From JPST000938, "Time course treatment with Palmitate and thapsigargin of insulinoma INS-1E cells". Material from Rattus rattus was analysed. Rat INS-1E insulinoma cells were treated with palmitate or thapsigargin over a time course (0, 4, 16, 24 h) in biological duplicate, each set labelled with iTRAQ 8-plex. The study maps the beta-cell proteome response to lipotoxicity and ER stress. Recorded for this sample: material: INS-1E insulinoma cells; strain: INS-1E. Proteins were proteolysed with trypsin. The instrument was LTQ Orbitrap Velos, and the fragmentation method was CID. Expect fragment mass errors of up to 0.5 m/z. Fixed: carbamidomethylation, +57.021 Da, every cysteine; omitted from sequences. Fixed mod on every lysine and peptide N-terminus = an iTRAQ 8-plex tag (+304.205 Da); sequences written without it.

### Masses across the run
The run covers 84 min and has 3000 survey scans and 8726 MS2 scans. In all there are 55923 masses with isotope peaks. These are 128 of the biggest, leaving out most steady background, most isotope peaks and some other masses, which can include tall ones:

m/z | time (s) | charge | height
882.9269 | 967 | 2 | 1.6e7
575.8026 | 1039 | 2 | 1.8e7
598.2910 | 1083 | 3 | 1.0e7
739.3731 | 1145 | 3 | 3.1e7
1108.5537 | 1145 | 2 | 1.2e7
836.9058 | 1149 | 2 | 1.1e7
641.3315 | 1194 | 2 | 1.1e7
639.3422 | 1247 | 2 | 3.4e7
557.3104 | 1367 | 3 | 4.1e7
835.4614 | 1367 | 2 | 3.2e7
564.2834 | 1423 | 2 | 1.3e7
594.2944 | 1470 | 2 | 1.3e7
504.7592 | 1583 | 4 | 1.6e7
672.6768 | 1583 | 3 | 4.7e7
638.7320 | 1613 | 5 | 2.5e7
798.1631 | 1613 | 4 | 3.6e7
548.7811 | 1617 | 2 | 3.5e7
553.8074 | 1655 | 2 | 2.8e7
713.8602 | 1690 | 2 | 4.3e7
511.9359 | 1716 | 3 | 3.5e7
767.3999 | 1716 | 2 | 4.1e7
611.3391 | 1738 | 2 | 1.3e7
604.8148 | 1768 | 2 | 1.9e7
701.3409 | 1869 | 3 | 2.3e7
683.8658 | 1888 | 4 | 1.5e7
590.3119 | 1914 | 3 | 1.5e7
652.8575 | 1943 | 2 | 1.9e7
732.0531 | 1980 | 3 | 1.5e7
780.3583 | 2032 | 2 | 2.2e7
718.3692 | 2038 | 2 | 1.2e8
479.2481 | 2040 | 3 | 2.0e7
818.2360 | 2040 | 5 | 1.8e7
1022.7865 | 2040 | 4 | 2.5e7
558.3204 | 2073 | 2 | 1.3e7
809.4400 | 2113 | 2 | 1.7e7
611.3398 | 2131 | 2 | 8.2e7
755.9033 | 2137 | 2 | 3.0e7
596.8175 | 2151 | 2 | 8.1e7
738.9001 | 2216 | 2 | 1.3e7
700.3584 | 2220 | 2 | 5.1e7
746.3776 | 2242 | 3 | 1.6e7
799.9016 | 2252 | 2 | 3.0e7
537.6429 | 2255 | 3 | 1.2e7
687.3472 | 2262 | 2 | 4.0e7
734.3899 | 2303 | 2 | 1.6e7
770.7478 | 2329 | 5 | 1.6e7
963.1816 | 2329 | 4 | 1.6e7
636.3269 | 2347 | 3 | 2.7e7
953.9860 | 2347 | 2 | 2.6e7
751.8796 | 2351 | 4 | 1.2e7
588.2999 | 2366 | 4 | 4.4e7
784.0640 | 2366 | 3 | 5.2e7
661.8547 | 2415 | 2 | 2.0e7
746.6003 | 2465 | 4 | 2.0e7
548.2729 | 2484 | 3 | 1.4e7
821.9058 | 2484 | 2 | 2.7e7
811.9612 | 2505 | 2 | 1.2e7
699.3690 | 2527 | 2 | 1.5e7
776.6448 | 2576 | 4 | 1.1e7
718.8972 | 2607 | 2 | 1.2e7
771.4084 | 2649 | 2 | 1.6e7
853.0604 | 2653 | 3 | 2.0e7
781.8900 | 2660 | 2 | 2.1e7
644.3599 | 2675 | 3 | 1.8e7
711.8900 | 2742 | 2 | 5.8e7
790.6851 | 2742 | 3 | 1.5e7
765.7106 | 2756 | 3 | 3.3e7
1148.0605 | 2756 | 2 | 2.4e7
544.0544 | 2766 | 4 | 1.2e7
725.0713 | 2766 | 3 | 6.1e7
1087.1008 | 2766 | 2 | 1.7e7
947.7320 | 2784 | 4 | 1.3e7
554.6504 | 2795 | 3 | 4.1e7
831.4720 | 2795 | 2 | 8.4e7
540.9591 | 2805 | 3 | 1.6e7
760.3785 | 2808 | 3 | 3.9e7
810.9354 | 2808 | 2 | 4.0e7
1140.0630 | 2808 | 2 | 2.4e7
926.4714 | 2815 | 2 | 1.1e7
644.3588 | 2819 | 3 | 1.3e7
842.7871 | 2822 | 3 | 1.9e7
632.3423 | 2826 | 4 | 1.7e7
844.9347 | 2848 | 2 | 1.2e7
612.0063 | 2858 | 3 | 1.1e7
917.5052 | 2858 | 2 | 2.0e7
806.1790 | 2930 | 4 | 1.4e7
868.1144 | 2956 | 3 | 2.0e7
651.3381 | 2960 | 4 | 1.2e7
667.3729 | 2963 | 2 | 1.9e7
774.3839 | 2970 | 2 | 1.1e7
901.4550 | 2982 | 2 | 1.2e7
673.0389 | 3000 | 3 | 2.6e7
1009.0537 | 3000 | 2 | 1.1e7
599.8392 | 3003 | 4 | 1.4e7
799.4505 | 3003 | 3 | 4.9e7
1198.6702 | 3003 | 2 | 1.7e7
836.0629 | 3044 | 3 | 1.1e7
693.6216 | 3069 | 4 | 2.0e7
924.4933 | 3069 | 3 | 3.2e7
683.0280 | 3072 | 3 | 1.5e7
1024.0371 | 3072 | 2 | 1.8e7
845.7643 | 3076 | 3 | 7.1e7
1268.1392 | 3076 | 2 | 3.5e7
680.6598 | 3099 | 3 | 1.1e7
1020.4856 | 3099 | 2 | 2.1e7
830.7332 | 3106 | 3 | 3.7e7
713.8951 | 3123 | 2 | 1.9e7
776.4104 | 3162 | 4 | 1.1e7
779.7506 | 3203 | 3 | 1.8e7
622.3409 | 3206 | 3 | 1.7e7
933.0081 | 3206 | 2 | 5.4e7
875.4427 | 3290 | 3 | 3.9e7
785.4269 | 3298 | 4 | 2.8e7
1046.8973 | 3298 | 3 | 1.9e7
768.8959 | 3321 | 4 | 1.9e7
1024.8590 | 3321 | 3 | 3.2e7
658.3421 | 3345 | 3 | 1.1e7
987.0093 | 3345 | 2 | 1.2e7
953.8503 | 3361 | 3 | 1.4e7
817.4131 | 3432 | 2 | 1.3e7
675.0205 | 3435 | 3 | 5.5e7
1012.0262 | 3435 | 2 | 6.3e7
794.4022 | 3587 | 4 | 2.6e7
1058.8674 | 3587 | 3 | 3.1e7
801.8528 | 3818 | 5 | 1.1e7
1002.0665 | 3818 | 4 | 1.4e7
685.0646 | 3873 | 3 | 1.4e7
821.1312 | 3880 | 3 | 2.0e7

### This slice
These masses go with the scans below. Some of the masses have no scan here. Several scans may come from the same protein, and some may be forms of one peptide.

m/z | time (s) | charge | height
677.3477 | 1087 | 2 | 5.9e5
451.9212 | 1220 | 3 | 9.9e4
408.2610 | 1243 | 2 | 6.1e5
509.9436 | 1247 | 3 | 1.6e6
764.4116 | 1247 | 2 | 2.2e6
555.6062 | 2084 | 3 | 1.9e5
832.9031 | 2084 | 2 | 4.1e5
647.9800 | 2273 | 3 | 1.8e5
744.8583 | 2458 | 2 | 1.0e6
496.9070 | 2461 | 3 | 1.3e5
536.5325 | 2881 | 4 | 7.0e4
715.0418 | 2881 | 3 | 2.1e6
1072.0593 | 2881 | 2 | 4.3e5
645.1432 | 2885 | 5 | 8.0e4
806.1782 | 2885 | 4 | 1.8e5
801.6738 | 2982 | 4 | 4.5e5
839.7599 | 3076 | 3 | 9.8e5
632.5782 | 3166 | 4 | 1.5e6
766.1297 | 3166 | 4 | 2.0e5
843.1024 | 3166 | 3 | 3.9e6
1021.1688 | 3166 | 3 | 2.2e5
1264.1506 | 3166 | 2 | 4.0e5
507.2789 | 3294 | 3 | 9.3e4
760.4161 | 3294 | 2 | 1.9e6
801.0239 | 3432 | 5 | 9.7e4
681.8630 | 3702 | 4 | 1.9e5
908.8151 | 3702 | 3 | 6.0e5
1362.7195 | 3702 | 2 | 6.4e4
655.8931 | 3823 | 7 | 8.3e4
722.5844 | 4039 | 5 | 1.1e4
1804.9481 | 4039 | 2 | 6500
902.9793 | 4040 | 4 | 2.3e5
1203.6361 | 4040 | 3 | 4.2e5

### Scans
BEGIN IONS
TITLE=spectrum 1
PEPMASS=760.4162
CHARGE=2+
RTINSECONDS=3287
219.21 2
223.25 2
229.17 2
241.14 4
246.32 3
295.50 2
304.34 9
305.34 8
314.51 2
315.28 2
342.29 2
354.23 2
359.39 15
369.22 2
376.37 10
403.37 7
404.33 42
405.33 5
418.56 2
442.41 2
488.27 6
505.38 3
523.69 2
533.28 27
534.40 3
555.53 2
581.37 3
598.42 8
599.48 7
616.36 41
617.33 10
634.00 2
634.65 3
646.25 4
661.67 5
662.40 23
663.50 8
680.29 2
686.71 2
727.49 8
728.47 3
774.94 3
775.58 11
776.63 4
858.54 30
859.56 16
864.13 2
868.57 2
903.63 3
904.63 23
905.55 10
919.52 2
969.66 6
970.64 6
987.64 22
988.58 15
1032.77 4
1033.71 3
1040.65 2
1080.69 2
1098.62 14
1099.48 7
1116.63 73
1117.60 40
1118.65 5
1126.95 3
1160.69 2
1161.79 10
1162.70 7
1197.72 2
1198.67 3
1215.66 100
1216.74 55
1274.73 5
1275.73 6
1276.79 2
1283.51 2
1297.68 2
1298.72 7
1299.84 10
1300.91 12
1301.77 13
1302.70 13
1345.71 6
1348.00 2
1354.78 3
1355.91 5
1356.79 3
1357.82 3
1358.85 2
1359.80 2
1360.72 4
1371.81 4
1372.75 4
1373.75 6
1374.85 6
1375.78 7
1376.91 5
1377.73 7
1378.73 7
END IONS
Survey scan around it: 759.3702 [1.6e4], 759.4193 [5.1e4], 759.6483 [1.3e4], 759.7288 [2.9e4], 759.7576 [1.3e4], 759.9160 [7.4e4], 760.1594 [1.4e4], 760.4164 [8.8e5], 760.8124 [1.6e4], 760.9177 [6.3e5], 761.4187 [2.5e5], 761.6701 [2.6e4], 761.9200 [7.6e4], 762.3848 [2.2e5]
Match: VEELEQELAR, probability 0.99
Source protein: Ubiquitin-like modifier-activating enzyme 5 (Uba5, Q5M7A4, Rattus norvegicus)
Matched peaks: 246.32 [y2], 342.29 [y3-NH3], 359.39 [y3], 376.37 [a1], 404.33 [b1], 405.33 [b1 13C], 488.27 [y4], 505.38 [a2], 533.28 [b2], 534.40 [b2 13C], 598.42 [y5-H2O], 616.36 [y5], 617.33 [y5 13C], 662.40 [b3], 663.50 [b3 13C], 727.49 [y6-H2O], 775.58 [b4], 776.63 [b4 13C], 858.54 [y7], 859.56 [y7 13C], 904.63 [b5], 905.55 [b5 13C], 969.66 [y8-H2O], 987.64 [y8], 988.58 [y8 13C], 1032.77 [b6], 1033.71 [b6 13C], 1098.62 [y9-H2O], 1099.48 [y9-H2O 13C], 1116.63 [y9], 1117.60 [y9 13C], 1161.79 [b7], 1162.70 [b7 13C], 1274.73 [b8], 1345.71 [b9]

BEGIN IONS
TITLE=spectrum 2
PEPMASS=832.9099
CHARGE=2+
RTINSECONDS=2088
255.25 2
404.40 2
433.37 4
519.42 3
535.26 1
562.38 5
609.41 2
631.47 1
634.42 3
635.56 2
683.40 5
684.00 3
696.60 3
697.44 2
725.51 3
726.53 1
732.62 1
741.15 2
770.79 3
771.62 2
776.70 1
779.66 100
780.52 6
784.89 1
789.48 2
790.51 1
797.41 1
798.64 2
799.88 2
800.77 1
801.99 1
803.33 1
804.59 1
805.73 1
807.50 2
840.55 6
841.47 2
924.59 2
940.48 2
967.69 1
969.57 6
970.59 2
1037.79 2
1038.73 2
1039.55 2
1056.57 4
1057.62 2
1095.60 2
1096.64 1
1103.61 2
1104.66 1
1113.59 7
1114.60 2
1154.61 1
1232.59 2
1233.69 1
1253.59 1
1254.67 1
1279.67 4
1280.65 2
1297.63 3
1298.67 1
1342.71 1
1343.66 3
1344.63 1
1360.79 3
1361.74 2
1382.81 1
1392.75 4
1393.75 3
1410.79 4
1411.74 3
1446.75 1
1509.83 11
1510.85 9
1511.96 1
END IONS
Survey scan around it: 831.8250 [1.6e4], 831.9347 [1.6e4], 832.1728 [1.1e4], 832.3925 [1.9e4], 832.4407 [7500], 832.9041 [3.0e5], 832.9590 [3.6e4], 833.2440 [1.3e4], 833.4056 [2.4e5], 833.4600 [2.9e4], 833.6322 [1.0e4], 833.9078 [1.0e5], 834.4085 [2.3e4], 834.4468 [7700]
Match: QEYDESGPSIVH, probability 0.99
Source protein: Actin, cytoplasmic 2 (Actg1, P63259, Rattus norvegicus) (or a close relative)
Matched peaks: 433.37 [b1], 562.38 [b2], 696.60 [y7], 725.51 [b3], 726.53 [b3 13C], 840.55 [b4], 841.47 [b4 13C], 940.48 [y9], 969.57 [b5], 970.59 [b5 13C], 1039.55 [b6-NH3], 1056.57 [b6], 1057.62 [b6 13C], 1103.61 [y10], 1104.66 [y10 13C], 1113.59 [b7], 1114.60 [b7 13C], 1279.67 [b9-H2O], 1297.63 [b9], 1298.67 [b9 13C], 1392.75 [b10-H2O], 1410.79 [b10], 1411.74 [b10 13C], 1509.83 [b11], 1510.85 [b11 13C]

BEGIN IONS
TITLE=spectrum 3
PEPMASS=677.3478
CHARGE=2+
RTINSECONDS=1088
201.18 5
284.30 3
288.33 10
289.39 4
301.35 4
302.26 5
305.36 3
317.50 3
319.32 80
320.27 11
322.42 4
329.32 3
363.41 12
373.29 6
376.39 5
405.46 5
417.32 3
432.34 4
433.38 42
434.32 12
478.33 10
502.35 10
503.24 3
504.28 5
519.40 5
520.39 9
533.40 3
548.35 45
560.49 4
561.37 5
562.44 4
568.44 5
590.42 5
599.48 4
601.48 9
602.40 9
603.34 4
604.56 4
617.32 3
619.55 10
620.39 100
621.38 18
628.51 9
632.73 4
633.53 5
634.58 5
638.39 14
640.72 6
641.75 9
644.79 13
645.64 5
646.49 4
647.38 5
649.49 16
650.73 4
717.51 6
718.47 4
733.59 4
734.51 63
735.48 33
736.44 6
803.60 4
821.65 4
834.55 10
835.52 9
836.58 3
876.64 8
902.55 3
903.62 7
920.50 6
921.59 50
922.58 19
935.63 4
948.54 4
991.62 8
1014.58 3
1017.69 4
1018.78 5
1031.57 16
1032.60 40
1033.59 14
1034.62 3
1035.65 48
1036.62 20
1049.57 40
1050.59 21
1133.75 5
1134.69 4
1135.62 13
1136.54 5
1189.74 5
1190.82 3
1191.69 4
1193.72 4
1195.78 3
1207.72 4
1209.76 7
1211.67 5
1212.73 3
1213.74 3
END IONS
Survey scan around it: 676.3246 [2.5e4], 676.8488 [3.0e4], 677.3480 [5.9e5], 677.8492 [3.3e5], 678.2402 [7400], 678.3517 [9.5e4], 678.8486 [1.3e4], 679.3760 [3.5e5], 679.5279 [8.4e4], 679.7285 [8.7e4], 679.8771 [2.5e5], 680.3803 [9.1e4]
Match: QSVDSVDSGR, probability 0.99
Source protein: Elongin-A (Eloa, Q63187, Rattus norvegicus)
Matched peaks: 301.35 [y3-H2O], 319.32 [y3], 405.46 [a1], 417.32 [y4-NH3], 433.38 [b1], 434.32 [y4], 502.35 [b2-H2O], 503.24 [b2-H2O 13C], 520.39 [b2], 533.40 [y5], 601.48 [b3-H2O], 619.55 [b3], 620.39 [y6], 621.38 [y6 13C], 734.51 [b4], 735.48 [y7], 736.44 [y7 13C], 803.60 [b5-H2O], 821.65 [b5], 834.55 [y8], 902.55 [b6-H2O], 921.59 [y9], 922.58 [y9 13C], 1017.69 [b7-H2O], 1035.65 [b7], 1036.62 [b7 13C]

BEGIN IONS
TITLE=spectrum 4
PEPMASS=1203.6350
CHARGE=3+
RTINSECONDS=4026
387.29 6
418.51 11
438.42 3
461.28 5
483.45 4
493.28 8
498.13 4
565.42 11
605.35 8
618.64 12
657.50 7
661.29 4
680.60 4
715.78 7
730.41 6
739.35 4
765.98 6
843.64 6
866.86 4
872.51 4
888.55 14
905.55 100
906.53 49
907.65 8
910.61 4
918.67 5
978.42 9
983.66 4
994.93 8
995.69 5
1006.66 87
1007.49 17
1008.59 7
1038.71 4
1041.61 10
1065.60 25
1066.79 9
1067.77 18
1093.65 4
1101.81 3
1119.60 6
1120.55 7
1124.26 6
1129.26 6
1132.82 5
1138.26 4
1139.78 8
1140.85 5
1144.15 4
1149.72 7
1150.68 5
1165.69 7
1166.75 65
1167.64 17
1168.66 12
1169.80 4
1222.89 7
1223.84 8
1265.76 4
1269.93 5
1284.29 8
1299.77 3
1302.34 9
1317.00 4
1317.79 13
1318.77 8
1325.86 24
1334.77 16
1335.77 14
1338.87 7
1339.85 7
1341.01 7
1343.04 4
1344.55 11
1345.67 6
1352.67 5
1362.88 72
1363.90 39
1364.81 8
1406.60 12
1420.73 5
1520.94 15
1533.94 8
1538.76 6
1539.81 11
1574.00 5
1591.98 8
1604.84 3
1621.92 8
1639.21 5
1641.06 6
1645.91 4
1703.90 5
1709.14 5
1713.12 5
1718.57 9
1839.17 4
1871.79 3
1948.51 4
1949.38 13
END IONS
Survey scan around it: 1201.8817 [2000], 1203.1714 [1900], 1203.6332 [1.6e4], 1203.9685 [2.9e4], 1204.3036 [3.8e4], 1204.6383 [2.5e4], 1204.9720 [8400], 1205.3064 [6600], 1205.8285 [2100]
Match: LEAFTQATPVPLEFVQQAQSLTPQDYNLR, probability 0.99
Source protein: Protein PRRC1 (Prrc1, Q3T1I4, Rattus norvegicus)
Matched peaks: 418.51 [b1], 565.42 [y4], 888.55 [y7-NH3], 905.55 [y7], 906.53 [y7 13C], 1006.66 [y8], 1007.49 [y8 13C], 1038.71 [b16^2], 1065.60 [b7], 1066.79 [b7 13C], 1093.65 [b17-H2O^2], 1119.60 [y9], 1124.26 [y19^2], 1129.26 [b18-H2O^2], 1138.26 [b18^2], 1149.72 [b8-NH3], 1150.68 [b8-NH3 13C], 1166.75 [b8], 1167.64 [b8 13C], 1302.34 [b21^2], 1317.79 [y11-NH3], 1318.77 [y11-NH3 13C], 1334.77 [y11], 1335.77 [y11 13C], 1362.88 [b10], 1363.90 [b10 13C], 1533.94 [y13]

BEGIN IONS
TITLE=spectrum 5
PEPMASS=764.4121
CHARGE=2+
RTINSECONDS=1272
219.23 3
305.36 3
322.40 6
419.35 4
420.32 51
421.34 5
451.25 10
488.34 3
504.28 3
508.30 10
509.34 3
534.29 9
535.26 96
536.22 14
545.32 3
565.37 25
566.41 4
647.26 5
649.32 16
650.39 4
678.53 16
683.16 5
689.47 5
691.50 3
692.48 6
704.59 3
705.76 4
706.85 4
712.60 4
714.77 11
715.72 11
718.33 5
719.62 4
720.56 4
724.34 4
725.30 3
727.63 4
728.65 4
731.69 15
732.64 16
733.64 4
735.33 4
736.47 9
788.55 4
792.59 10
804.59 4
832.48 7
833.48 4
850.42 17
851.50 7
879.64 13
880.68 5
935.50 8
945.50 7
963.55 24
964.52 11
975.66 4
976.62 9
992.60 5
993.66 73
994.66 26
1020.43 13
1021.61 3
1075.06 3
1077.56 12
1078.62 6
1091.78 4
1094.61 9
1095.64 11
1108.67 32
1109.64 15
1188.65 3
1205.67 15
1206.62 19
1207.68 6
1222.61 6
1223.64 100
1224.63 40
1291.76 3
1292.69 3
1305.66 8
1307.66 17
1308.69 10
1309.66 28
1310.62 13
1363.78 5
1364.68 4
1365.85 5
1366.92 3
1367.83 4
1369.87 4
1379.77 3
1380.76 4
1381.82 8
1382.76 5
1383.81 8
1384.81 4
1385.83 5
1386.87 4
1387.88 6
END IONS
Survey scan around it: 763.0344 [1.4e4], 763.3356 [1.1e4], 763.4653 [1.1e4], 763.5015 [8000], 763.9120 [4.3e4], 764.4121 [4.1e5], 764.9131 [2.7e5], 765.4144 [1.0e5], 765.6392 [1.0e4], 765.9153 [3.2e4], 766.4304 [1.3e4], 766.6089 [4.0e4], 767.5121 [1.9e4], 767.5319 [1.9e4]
Match: DDNSNLGGK, probability 0.99
Source protein: Secretogranin-3 (Scg3, P47868, Rattus norvegicus)
Matched peaks: 420.32 [b1], 421.34 [b1 13C], 451.25 [y1], 508.30 [y2], 509.34 [y2 13C], 535.26 [b2], 536.22 [b2 13C], 565.37 [y3], 566.41 [y3 13C], 649.32 [b3], 650.39 [b3 13C], 678.53 [y4], 718.33 [b4-H2O], 736.47 [b4], 792.59 [y5], 832.48 [b5-H2O], 850.42 [b5], 851.50 [b5 13C], 879.64 [y6], 880.68 [y6 13C], 935.50 [a6], 945.50 [b6-H2O], 963.55 [b6], 964.52 [b6 13C], 975.66 [y7-H2O], 976.62 [y7-NH3], 992.60 [a7], 993.66 [y7], 994.66 [y7 13C], 1020.43 [b7], 1021.61 [b7 13C], 1077.56 [b8], 1078.62 [b8 13C], 1108.67 [y8], 1109.64 [y8 13C]

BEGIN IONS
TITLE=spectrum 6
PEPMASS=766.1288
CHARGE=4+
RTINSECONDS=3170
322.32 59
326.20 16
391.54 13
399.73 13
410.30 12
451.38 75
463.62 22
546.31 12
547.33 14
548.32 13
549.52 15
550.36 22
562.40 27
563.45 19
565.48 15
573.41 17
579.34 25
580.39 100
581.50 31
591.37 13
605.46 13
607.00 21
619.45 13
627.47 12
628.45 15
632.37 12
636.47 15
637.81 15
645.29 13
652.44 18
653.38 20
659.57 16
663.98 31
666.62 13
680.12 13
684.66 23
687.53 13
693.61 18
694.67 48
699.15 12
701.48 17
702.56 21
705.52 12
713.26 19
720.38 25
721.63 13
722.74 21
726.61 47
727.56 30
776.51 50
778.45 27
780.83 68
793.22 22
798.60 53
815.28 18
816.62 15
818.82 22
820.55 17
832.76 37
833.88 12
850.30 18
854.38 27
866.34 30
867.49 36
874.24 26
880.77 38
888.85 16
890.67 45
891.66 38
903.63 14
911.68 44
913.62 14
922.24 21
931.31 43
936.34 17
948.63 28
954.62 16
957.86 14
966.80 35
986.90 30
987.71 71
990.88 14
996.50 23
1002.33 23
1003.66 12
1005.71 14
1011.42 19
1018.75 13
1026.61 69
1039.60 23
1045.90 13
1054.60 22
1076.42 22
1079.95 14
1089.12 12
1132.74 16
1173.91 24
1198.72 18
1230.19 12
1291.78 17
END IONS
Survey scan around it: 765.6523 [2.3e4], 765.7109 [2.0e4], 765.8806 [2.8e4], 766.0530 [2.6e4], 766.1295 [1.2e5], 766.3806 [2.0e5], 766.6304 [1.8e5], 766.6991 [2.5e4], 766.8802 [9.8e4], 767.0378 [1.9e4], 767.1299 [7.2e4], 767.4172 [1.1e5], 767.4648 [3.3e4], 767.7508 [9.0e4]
Match: CYVALDFEQEM(ox)ATAASSSSLEK, probability 0.99
Source protein: Actin, cytoplasmic 2 (Actg1, P63259, Rattus norvegicus) (or a close relative)
Matched peaks: 451.38 [y1], 580.39 [y2], 581.50 [y2 13C], 628.45 [b2], 693.61 [y3], 780.83 [y4], 798.60 [b4], 816.62 [y13^2], 867.49 [y5], 880.77 [y14^2], 911.68 [b5], 931.31 [b13-H2O^2], 954.62 [y6], 966.80 [b14-H2O^2], 1011.42 [b15^2], 1018.75 [y16^2], 1026.61 [b6], 1054.60 [b16^2], 1076.42 [y17^2], 1132.74 [y18^2 or b18-H2O^2]

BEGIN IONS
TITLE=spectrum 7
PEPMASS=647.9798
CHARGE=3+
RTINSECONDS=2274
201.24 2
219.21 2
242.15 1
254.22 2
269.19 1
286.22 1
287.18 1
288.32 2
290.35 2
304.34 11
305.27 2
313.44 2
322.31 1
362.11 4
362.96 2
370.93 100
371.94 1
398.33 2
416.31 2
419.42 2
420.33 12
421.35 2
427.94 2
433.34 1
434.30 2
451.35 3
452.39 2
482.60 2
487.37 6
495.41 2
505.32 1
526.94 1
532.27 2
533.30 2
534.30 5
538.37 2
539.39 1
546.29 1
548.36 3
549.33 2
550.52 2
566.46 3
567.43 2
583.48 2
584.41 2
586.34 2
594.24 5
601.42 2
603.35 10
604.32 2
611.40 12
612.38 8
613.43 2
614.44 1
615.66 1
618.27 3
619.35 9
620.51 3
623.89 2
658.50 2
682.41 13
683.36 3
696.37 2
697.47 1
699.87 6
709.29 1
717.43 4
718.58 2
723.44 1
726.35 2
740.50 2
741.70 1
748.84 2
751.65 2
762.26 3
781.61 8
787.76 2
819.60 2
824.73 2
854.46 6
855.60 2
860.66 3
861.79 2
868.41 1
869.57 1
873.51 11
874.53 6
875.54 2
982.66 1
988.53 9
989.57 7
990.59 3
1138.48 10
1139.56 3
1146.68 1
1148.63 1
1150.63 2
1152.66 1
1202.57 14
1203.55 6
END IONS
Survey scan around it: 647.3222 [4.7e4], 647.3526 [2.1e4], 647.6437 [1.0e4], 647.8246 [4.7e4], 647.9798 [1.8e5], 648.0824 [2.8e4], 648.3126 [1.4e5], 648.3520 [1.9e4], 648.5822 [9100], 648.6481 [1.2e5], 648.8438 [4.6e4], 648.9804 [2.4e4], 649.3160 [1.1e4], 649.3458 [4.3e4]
Match: M(ox)EDFEDDPRALGAR, probability 0.80
Source protein: WD repeat domain 13 (Wdr13, G3V6Q3, Rattus norvegicus), if the peptide is right
Matched peaks: 370.93 [y7^2], 416.31 [y4], 487.37 [y5], 550.52 [y10^2], 623.89 [y11^2], 696.37 [b3], 697.47 [b3 13C], 1202.57 [b7], 1203.55 [b7 13C]

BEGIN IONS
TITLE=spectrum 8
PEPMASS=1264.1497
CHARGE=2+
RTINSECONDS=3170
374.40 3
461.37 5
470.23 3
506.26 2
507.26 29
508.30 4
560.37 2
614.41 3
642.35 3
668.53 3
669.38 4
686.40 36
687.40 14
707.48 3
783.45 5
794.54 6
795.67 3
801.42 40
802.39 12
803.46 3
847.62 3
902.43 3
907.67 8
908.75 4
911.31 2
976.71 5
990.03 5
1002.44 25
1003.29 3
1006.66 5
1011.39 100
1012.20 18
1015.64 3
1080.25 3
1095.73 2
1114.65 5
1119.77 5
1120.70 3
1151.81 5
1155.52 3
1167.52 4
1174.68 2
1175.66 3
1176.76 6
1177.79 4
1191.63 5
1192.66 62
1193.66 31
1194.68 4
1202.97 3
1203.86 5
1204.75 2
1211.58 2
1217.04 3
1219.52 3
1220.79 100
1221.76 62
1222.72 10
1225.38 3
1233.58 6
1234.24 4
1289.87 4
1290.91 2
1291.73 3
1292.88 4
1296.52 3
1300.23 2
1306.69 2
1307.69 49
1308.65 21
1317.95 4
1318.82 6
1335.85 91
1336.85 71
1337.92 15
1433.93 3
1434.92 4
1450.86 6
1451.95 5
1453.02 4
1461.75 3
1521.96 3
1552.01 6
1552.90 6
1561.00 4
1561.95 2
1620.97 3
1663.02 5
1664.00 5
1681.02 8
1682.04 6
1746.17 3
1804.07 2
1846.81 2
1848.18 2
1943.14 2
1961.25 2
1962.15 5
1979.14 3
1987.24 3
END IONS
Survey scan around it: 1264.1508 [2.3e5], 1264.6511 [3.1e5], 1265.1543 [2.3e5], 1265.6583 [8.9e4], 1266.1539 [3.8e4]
Match: SDPSRETDDTLVLSFVGQTR, probability 0.99
Source protein: a variant or close relative of DNA damage-binding protein 1 (Ddb1, Q9ESW0, Rattus norvegicus)
Matched peaks: 461.37 [y4], 507.26 [b2], 508.30 [b2 13C], 560.37 [y5], 668.53 [y12^2], 707.48 [y6], 794.54 [y7], 795.67 [y7 13C], 847.62 [b5], 907.67 [y8], 908.75 [y8 13C], 976.71 [b6], 1006.66 [y9], 1011.39 [y18^2], 1119.77 [y10], 1120.70 [y10 13C], 1174.68 [b8-H2O], 1175.66 [b8-NH3], 1192.66 [b8], 1193.66 [b8 13C], 1220.79 [y11], 1221.76 [y11 13C], 1307.69 [b9], 1308.65 [b9 13C], 1318.82 [y12-NH3], 1335.85 [y12], 1336.85 [y12 13C], 1450.86 [y13], 1451.95 [y13 13C], 1521.96 [b11], 1552.01 [y14], 1552.90 [y14 13C], 1620.97 [b12], 1663.02 [y15-H2O], 1681.02 [y15], 1682.04 [y15 13C], 1804.07 [b14-NH3]

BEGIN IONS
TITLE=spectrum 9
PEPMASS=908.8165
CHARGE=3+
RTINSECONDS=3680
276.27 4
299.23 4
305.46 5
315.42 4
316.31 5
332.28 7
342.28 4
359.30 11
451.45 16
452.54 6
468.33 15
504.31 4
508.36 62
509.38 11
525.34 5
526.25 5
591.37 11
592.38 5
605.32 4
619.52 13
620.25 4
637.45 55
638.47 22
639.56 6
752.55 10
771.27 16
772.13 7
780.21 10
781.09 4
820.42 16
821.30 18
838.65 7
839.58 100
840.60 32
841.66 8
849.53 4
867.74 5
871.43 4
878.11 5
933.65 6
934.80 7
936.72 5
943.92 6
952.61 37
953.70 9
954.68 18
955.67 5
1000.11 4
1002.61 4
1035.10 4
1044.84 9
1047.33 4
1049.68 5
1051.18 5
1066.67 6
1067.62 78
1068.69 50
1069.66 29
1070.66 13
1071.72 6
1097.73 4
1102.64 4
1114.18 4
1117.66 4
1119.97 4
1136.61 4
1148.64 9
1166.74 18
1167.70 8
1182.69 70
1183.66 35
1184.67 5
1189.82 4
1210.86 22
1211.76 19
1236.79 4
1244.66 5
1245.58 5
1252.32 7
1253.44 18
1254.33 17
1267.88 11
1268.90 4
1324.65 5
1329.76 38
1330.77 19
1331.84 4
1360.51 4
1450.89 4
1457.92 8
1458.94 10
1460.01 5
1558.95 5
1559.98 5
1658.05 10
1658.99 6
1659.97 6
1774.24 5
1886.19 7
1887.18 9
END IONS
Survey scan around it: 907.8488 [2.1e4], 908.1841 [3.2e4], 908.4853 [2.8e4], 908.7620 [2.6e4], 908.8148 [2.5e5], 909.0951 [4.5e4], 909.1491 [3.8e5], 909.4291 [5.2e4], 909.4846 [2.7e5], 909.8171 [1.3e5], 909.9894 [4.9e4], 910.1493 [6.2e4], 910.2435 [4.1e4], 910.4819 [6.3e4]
Match: YGINTTDIFQTVDLW(ox)EGK, probability 0.90
Source protein: Transgelin-2 (Tagln2, Q5XFX0, Rattus norvegicus)
Matched peaks: 451.45 [y1], 452.54 [y1 13C], 468.33 [b1], 508.36 [y2], 509.38 [y2 13C], 525.34 [b2], 619.52 [y3-H2O], 637.45 [y3], 752.55 [b4], 780.21 [b11^2], 839.58 [y4], 840.60 [y4 13C], 952.61 [y5], 953.70 [y5 13C], 954.68 [b6], 955.67 [b6 13C], 1044.84 [b15^2], 1049.68 [y6-H2O], 1067.62 [y6], 1068.69 [y6 13C], 1148.64 [y7-H2O], 1166.74 [y7], 1167.70 [y7 13C], 1182.69 [b8], 1183.66 [b8 13C], 1267.88 [y8], 1268.90 [y8 13C], 1329.76 [b9], 1330.77 [b9 13C], 1457.92 [b10], 1558.95 [b11], 1559.98 [b11 13C], 1658.05 [b12], 1658.99 [b12 13C], 1886.19 [b14], 1887.18 [b14 13C]

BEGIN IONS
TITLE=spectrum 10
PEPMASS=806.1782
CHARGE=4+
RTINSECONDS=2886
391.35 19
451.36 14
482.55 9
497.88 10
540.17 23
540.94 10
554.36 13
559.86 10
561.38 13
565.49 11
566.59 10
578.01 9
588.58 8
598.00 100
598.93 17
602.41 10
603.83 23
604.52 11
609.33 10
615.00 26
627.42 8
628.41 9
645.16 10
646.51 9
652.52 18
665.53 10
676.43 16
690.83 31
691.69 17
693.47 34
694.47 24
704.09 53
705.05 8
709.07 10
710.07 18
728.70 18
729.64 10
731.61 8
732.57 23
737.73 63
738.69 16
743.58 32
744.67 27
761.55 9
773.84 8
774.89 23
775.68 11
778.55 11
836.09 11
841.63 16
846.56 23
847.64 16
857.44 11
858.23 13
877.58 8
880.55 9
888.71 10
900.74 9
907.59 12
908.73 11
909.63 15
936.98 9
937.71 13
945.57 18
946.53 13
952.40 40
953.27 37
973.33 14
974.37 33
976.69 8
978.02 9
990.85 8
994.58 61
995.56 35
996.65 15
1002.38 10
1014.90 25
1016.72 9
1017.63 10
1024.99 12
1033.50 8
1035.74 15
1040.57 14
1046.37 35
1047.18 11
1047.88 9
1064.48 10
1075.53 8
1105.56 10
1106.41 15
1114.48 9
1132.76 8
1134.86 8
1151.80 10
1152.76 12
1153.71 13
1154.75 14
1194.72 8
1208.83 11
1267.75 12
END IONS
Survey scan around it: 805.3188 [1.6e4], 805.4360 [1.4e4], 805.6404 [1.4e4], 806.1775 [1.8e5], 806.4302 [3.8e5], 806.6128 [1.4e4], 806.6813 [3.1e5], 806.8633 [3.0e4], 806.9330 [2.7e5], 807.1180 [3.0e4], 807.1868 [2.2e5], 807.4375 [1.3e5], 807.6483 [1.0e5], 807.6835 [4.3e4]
Match: KVQDDPDGLHQLDGTPLTAEDIVH, probability 0.99
Source protein: Secretogranin-3 (Scg3, P47868, Rattus norvegicus)
Matched peaks: 598.00 [b5^2], 690.83 [y13^2], 704.09 [b7^2], 732.57 [b8^2], 737.73 [b1 or b15-H2O^3], 743.58 [b15^3], 952.40 [b21^3], 976.69 [y9-H2O], 978.02 [b12^2], 994.58 [y9], 995.56 [y9 13C], 1035.74 [b13^2], 1152.76 [y11], 1194.72 [b5], 1267.75 [y12]

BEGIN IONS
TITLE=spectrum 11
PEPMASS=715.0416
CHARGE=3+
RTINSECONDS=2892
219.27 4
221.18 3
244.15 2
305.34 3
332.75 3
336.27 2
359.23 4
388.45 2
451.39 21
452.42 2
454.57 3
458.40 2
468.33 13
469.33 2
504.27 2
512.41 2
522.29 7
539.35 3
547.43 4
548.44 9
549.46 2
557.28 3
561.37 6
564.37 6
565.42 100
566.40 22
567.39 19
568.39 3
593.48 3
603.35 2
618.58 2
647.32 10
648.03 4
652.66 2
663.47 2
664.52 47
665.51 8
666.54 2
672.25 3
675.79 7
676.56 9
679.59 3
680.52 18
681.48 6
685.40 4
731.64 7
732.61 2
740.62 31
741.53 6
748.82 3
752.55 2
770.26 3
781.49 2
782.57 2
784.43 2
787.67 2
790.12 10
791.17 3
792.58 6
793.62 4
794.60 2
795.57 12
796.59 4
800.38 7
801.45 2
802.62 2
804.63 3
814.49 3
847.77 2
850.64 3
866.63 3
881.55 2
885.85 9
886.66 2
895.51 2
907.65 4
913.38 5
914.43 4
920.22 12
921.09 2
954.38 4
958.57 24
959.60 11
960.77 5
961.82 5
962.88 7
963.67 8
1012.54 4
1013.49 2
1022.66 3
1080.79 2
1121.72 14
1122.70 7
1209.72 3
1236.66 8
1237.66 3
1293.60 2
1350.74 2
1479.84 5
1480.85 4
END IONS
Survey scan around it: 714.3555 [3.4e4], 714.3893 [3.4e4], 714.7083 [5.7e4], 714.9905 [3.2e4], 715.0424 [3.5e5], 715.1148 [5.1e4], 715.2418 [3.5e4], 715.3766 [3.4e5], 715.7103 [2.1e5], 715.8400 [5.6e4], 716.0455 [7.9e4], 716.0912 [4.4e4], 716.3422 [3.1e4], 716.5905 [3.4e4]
Match: YVIDYYDGGEVNK, probability 0.99
Source protein: Holocytochrome c-type synthase (Hccs, D3ZL85, Rattus norvegicus)
Matched peaks: 451.39 [y1], 452.42 [y1 13C], 468.33 [b1], 469.33 [b1 13C], 547.43 [y2-H2O], 548.44 [y2-NH3], 561.37 [b6^2], 565.42 [y2], 566.40 [y2 13C], 593.48 [y8^2], 647.32 [b8^2], 664.52 [y3], 665.51 [y3 13C], 680.52 [b3], 681.48 [b3 13C], 740.62 [b10^2], 790.12 [b11^2], 795.57 [b4], 796.59 [b4 13C], 850.64 [y5], 907.65 [y6], 958.57 [b5], 959.60 [b5 13C], 1022.66 [y7], 1121.72 [b6], 1122.70 [b6 13C], 1236.66 [b7], 1237.66 [b7 13C], 1293.60 [b8], 1350.74 [b9], 1479.84 [b10], 1480.85 [b10 13C]

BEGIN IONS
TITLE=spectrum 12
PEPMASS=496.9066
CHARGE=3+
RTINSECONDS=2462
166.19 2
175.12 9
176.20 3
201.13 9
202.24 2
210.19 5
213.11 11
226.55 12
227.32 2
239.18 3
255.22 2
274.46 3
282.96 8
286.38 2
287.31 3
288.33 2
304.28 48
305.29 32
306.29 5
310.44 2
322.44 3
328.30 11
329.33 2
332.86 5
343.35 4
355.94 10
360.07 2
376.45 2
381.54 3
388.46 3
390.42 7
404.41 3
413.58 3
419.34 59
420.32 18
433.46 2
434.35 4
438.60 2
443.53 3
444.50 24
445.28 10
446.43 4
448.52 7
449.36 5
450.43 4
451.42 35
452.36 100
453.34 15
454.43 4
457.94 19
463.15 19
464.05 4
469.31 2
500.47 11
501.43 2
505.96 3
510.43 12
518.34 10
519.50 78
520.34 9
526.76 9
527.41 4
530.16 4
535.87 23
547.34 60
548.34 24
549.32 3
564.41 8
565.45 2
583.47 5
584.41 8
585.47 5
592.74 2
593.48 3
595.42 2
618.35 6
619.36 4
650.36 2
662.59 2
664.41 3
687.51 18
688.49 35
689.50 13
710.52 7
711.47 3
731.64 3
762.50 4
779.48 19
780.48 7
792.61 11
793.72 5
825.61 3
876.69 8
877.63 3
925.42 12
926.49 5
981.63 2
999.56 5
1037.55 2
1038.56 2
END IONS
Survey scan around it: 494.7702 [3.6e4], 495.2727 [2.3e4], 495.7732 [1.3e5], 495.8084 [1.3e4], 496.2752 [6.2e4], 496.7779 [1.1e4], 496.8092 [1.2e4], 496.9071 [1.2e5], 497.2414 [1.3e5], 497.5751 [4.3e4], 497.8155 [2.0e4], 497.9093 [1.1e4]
Match: M(ox)PDDYGAPRF, probability 0.99
Source protein: rRNA-processing protein FCF1 homolog (Fcf1, F7F7L4, Rattus norvegicus)
Matched peaks: 166.19 [y1], 304.28 [y2-H2O], 355.94 [y6^2], 419.34 [y3], 420.32 [y3 13C], 452.36 [b1], 453.34 [b1 13C], 500.47 [b6^2], 510.43 [y9-H2O^2], 519.50 [y9^2], 526.76 [b7-H2O^2], 535.87 [b7^2], 547.34 [y5], 548.34 [y5 13C], 664.41 [b3], 710.52 [y6], 711.47 [y6 13C], 779.48 [b4], 780.48 [b4 13C], 825.61 [y7], 999.56 [b6], 1037.55 [y9]

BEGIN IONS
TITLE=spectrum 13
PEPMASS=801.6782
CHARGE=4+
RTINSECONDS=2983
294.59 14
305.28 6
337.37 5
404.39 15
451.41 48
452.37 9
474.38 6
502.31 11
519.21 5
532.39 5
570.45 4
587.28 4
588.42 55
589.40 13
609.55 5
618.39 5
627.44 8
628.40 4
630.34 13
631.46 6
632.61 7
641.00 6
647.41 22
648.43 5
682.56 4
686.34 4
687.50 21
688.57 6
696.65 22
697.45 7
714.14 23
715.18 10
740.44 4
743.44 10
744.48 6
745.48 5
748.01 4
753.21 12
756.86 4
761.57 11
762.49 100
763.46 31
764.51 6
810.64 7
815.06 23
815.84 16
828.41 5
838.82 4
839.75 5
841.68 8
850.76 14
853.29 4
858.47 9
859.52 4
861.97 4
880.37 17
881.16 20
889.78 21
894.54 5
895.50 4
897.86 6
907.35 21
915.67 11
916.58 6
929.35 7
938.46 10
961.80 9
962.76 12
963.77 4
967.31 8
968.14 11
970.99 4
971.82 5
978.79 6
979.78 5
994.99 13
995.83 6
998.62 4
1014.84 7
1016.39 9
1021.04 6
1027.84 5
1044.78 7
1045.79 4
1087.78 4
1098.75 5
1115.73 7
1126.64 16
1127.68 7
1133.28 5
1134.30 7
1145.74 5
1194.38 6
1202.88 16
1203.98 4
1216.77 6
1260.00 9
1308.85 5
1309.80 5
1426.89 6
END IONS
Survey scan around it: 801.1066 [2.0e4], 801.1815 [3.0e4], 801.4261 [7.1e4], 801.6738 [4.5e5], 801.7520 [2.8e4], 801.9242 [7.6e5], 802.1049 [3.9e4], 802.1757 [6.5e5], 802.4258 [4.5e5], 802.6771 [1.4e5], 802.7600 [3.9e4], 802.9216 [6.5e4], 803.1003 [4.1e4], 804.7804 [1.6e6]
Match: no peptide assigned

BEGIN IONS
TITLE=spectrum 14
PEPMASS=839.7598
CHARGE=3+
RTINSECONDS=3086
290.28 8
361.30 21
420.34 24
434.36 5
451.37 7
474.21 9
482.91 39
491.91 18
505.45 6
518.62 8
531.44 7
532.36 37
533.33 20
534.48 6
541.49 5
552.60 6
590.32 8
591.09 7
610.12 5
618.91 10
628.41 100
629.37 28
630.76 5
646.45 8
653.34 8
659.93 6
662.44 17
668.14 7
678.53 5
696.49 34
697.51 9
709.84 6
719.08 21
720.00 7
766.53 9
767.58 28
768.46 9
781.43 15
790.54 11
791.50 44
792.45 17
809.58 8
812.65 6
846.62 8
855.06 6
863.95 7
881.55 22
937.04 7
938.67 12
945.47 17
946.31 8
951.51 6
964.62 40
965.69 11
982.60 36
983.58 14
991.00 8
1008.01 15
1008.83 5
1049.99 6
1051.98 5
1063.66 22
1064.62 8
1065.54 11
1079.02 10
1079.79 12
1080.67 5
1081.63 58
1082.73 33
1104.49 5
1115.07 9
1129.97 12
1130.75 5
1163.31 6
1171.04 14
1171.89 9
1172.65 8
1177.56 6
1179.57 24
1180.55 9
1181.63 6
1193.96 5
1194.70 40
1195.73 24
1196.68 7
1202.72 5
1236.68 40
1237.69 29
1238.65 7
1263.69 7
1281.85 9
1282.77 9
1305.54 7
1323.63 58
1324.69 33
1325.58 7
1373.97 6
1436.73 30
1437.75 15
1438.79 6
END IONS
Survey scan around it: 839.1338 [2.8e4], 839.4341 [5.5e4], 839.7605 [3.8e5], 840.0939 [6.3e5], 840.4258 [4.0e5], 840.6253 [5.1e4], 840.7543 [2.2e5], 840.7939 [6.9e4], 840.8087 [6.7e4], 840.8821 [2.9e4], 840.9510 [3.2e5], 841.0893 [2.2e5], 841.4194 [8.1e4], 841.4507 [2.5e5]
Match: DLYANTVLSGGT(-h2o)TM(ox)YPGIADR, probability 0.45 / DLYANTVLSGGTT(-h2o)M(ox)YPGIADR, probability 0.45
These differ only in where the modification sits.
Source protein: Actin, cytoplasmic 2 (Actg1, P63259, Rattus norvegicus) (or a close relative)
Matched peaks (best match): 290.28 [y2], 361.30 [y3], 420.34 [b1], 474.21 [y4], 505.45 [a2], 531.44 [y5], 590.32 [y11^2], 618.91 [y12^2], 628.41 [y6], 629.37 [y6 13C], 662.44 [y13^2], 678.53 [b3-H2O], 696.49 [b3], 697.51 [b3 13C], 719.08 [y14^2], 767.58 [b4], 790.54 [b13^2], 791.50 [y7], 792.45 [y7 13C], 855.06 [b14-H2O^2], 863.95 [b14^2], 881.55 [b5], 938.67 [y8], 945.47 [b15^2], 964.62 [b6-H2O], 965.69 [b6-H2O 13C], 982.60 [b6], 983.58 [b6 13C], 1063.66 [b7-H2O], 1079.02 [b18^2], 1081.63 [b7], 1082.73 [b7 13C], 1179.57 [y11], 1180.55 [y11 13C], 1194.70 [b8], 1195.73 [b8 13C], 1236.68 [y12], 1237.69 [y12 13C], 1263.69 [b9-H2O], 1281.85 [b9], 1282.77 [b9 13C], 1323.63 [y13], 1324.69 [y13 13C], 1436.73 [y14], 1437.75 [y14 13C]

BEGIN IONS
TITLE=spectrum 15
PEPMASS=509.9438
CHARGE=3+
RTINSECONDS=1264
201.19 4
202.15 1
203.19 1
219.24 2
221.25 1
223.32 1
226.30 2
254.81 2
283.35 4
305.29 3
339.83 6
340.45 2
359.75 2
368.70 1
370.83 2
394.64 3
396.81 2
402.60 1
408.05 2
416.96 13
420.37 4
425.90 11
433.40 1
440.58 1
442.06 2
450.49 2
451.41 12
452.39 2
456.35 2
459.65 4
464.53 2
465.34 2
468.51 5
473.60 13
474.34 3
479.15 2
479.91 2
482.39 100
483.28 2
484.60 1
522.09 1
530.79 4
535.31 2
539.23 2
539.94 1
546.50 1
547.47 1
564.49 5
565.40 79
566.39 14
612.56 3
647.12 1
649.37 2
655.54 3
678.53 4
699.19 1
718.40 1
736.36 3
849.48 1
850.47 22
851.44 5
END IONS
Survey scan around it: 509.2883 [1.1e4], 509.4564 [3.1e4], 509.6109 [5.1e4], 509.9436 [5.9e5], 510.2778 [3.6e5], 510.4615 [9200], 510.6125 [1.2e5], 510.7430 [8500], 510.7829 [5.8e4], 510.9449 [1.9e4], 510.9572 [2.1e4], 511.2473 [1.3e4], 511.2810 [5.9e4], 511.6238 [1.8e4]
Same neutral mass as scan 5, in a different charge state and at about the same time. The peaks in common include scan 5's b1, b2, b3, b4, b5, y1, y3 and y4.
Match: DDNSNLGGK, probability 0.99
Source protein: Secretogranin-3 (Scg3, P47868, Rattus norvegicus)
Matched peaks: 254.81 [y2^2], 283.35 [y3^2], 339.83 [y4^2], 396.81 [y5^2], 416.96 [b5-H2O^2], 420.37 [b1], 425.90 [b5^2], 451.41 [y1], 452.39 [y1 13C], 473.60 [b6-H2O^2], 482.39 [b6^2], 535.31 [b2], 565.40 [y3], 566.39 [y3 13C], 649.37 [b3], 678.53 [y4], 736.36 [b4], 850.47 [b5], 851.44 [b5 13C]

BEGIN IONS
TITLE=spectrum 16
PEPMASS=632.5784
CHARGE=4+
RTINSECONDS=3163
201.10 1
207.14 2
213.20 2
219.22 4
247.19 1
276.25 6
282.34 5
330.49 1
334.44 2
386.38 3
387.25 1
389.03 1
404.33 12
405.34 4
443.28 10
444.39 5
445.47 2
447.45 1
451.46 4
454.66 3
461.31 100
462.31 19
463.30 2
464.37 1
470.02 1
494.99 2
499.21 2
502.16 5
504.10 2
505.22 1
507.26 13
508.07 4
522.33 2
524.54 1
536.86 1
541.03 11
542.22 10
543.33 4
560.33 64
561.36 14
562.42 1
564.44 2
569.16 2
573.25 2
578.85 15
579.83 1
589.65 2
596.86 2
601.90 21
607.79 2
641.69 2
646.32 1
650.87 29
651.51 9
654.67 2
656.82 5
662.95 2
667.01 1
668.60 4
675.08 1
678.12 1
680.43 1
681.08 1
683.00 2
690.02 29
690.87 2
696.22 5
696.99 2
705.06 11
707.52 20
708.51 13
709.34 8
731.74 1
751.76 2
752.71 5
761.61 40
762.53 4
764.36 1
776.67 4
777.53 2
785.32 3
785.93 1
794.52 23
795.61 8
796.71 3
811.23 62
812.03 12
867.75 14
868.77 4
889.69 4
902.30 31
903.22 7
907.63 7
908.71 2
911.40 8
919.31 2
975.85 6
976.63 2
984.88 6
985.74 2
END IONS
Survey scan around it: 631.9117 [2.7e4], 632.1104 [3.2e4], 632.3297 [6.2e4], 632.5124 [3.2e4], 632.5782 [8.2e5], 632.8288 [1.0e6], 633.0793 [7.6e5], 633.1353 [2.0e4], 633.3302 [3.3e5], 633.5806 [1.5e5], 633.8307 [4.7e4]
The same neutral mass as scan 8, in a different charge state and at about the same time. The peaks in common include that scan's b2, y4, y5, y6, y7 and y8.
Match: SDPSRETDDTLVLSFVGQTR, probability 0.99
Source protein: a variant or close relative of DNA damage-binding protein 1 (Ddb1, Q9ESW0, Rattus norvegicus)
Matched peaks: 276.25 [y2], 386.38 [y3-H2O], 404.33 [y3], 405.34 [y3 13C], 443.28 [y4-H2O], 461.31 [y4], 462.31 [y4 13C], 507.26 [b2], 508.07 [b2 13C], 560.33 [y5], 561.36 [y5 13C], 601.90 [y11-H2O^2], 705.06 [b10^2], 707.52 [y6], 761.61 [b11^2], 794.52 [y7], 795.61 [y7 13C], 811.23 [b12^2], 867.75 [b13^2], 902.30 [b14-H2O^2], 907.63 [y8], 908.71 [y8 13C], 911.40 [b14^2]

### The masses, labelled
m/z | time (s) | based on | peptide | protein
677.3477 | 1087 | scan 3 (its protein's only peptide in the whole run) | QSVDSVDSGR | Eloa (rests on one peptide)
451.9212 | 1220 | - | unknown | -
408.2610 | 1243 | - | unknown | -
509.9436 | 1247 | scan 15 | DDNSNLGGK | Scg3
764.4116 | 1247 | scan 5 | DDNSNLGGK | Scg3
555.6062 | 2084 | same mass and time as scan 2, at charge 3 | QEYDESGPSIVH | Actg1 (or a close relative)
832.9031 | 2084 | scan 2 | QEYDESGPSIVH | Actg1 (or a close relative)
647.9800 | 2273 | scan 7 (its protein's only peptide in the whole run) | M(ox)EDFEDDPRALGAR (uncertain) | Wdr13, if the peptide is right (rests on one peptide)
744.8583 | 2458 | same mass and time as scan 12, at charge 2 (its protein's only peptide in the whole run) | M(ox)PDDYGAPRF | Fcf1 (rests on one peptide)
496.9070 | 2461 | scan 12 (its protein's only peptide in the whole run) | M(ox)PDDYGAPRF | Fcf1 (rests on one peptide)
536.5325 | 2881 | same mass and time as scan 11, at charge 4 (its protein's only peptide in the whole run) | YVIDYYDGGEVNK | Hccs (rests on one peptide)
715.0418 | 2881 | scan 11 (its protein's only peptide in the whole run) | YVIDYYDGGEVNK | Hccs (rests on one peptide)
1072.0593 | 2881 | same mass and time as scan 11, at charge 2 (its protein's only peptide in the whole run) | YVIDYYDGGEVNK | Hccs (rests on one peptide)
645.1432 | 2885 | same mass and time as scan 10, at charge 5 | KVQDDPDGLHQLDGTPLTAEDIVH | Scg3
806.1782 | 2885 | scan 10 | KVQDDPDGLHQLDGTPLTAEDIVH | Scg3
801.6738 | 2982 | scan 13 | unknown | -
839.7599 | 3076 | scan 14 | DLYANTVLSGGT(-h2o)TM(ox)YPGIADR (site uncertain) | Actg1 (or a close relative)
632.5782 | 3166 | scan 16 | SDPSRETDDTLVLSFVGQTR | a variant or close relative of Ddb1
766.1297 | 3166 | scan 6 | CYVALDFEQEM(ox)ATAASSSSLEK | Actg1 (or a close relative)
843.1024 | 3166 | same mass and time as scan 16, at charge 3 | SDPSRETDDTLVLSFVGQTR | a variant or close relative of Ddb1
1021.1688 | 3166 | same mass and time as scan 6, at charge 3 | CYVALDFEQEM(ox)ATAASSSSLEK | Actg1 (or a close relative)
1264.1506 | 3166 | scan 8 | SDPSRETDDTLVLSFVGQTR | a variant or close relative of Ddb1
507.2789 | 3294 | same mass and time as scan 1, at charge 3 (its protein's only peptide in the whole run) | VEELEQELAR | Uba5 (rests on one peptide)
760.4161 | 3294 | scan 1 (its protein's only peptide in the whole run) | VEELEQELAR | Uba5 (rests on one peptide)
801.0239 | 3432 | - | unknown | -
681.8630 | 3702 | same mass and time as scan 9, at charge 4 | YGINTTDIFQTVDLW(ox)EGK | Tagln2
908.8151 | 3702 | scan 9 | YGINTTDIFQTVDLW(ox)EGK | Tagln2
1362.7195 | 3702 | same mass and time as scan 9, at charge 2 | YGINTTDIFQTVDLW(ox)EGK | Tagln2
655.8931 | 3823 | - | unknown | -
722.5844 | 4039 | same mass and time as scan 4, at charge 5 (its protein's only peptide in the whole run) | LEAFTQATPVPLEFVQQAQSLTPQDYNLR | Prrc1 (rests on one peptide)
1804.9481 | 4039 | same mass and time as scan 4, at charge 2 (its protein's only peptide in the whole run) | LEAFTQATPVPLEFVQQAQSLTPQDYNLR | Prrc1 (rests on one peptide)
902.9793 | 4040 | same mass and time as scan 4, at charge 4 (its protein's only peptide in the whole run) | LEAFTQATPVPLEFVQQAQSLTPQDYNLR | Prrc1 (rests on one peptide)
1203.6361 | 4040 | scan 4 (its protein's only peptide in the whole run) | LEAFTQATPVPLEFVQQAQSLTPQDYNLR | Prrc1 (rests on one peptide)

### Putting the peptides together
- Scans 2, 6 and 14: 3 peptides of Actin, cytoplasmic 2 (Actg1, P63259, Rattus norvegicus). These scans cover residues 217-238, 292-312 and 360-371 of its 375 residues. Each could also come from a close relative.
- Scans 5, 10 and 15: 2 peptides of Secretogranin-3 (Scg3, P47868, Rattus norvegicus). These scans cover residues 133-156 and 392-400 of its 471 residues.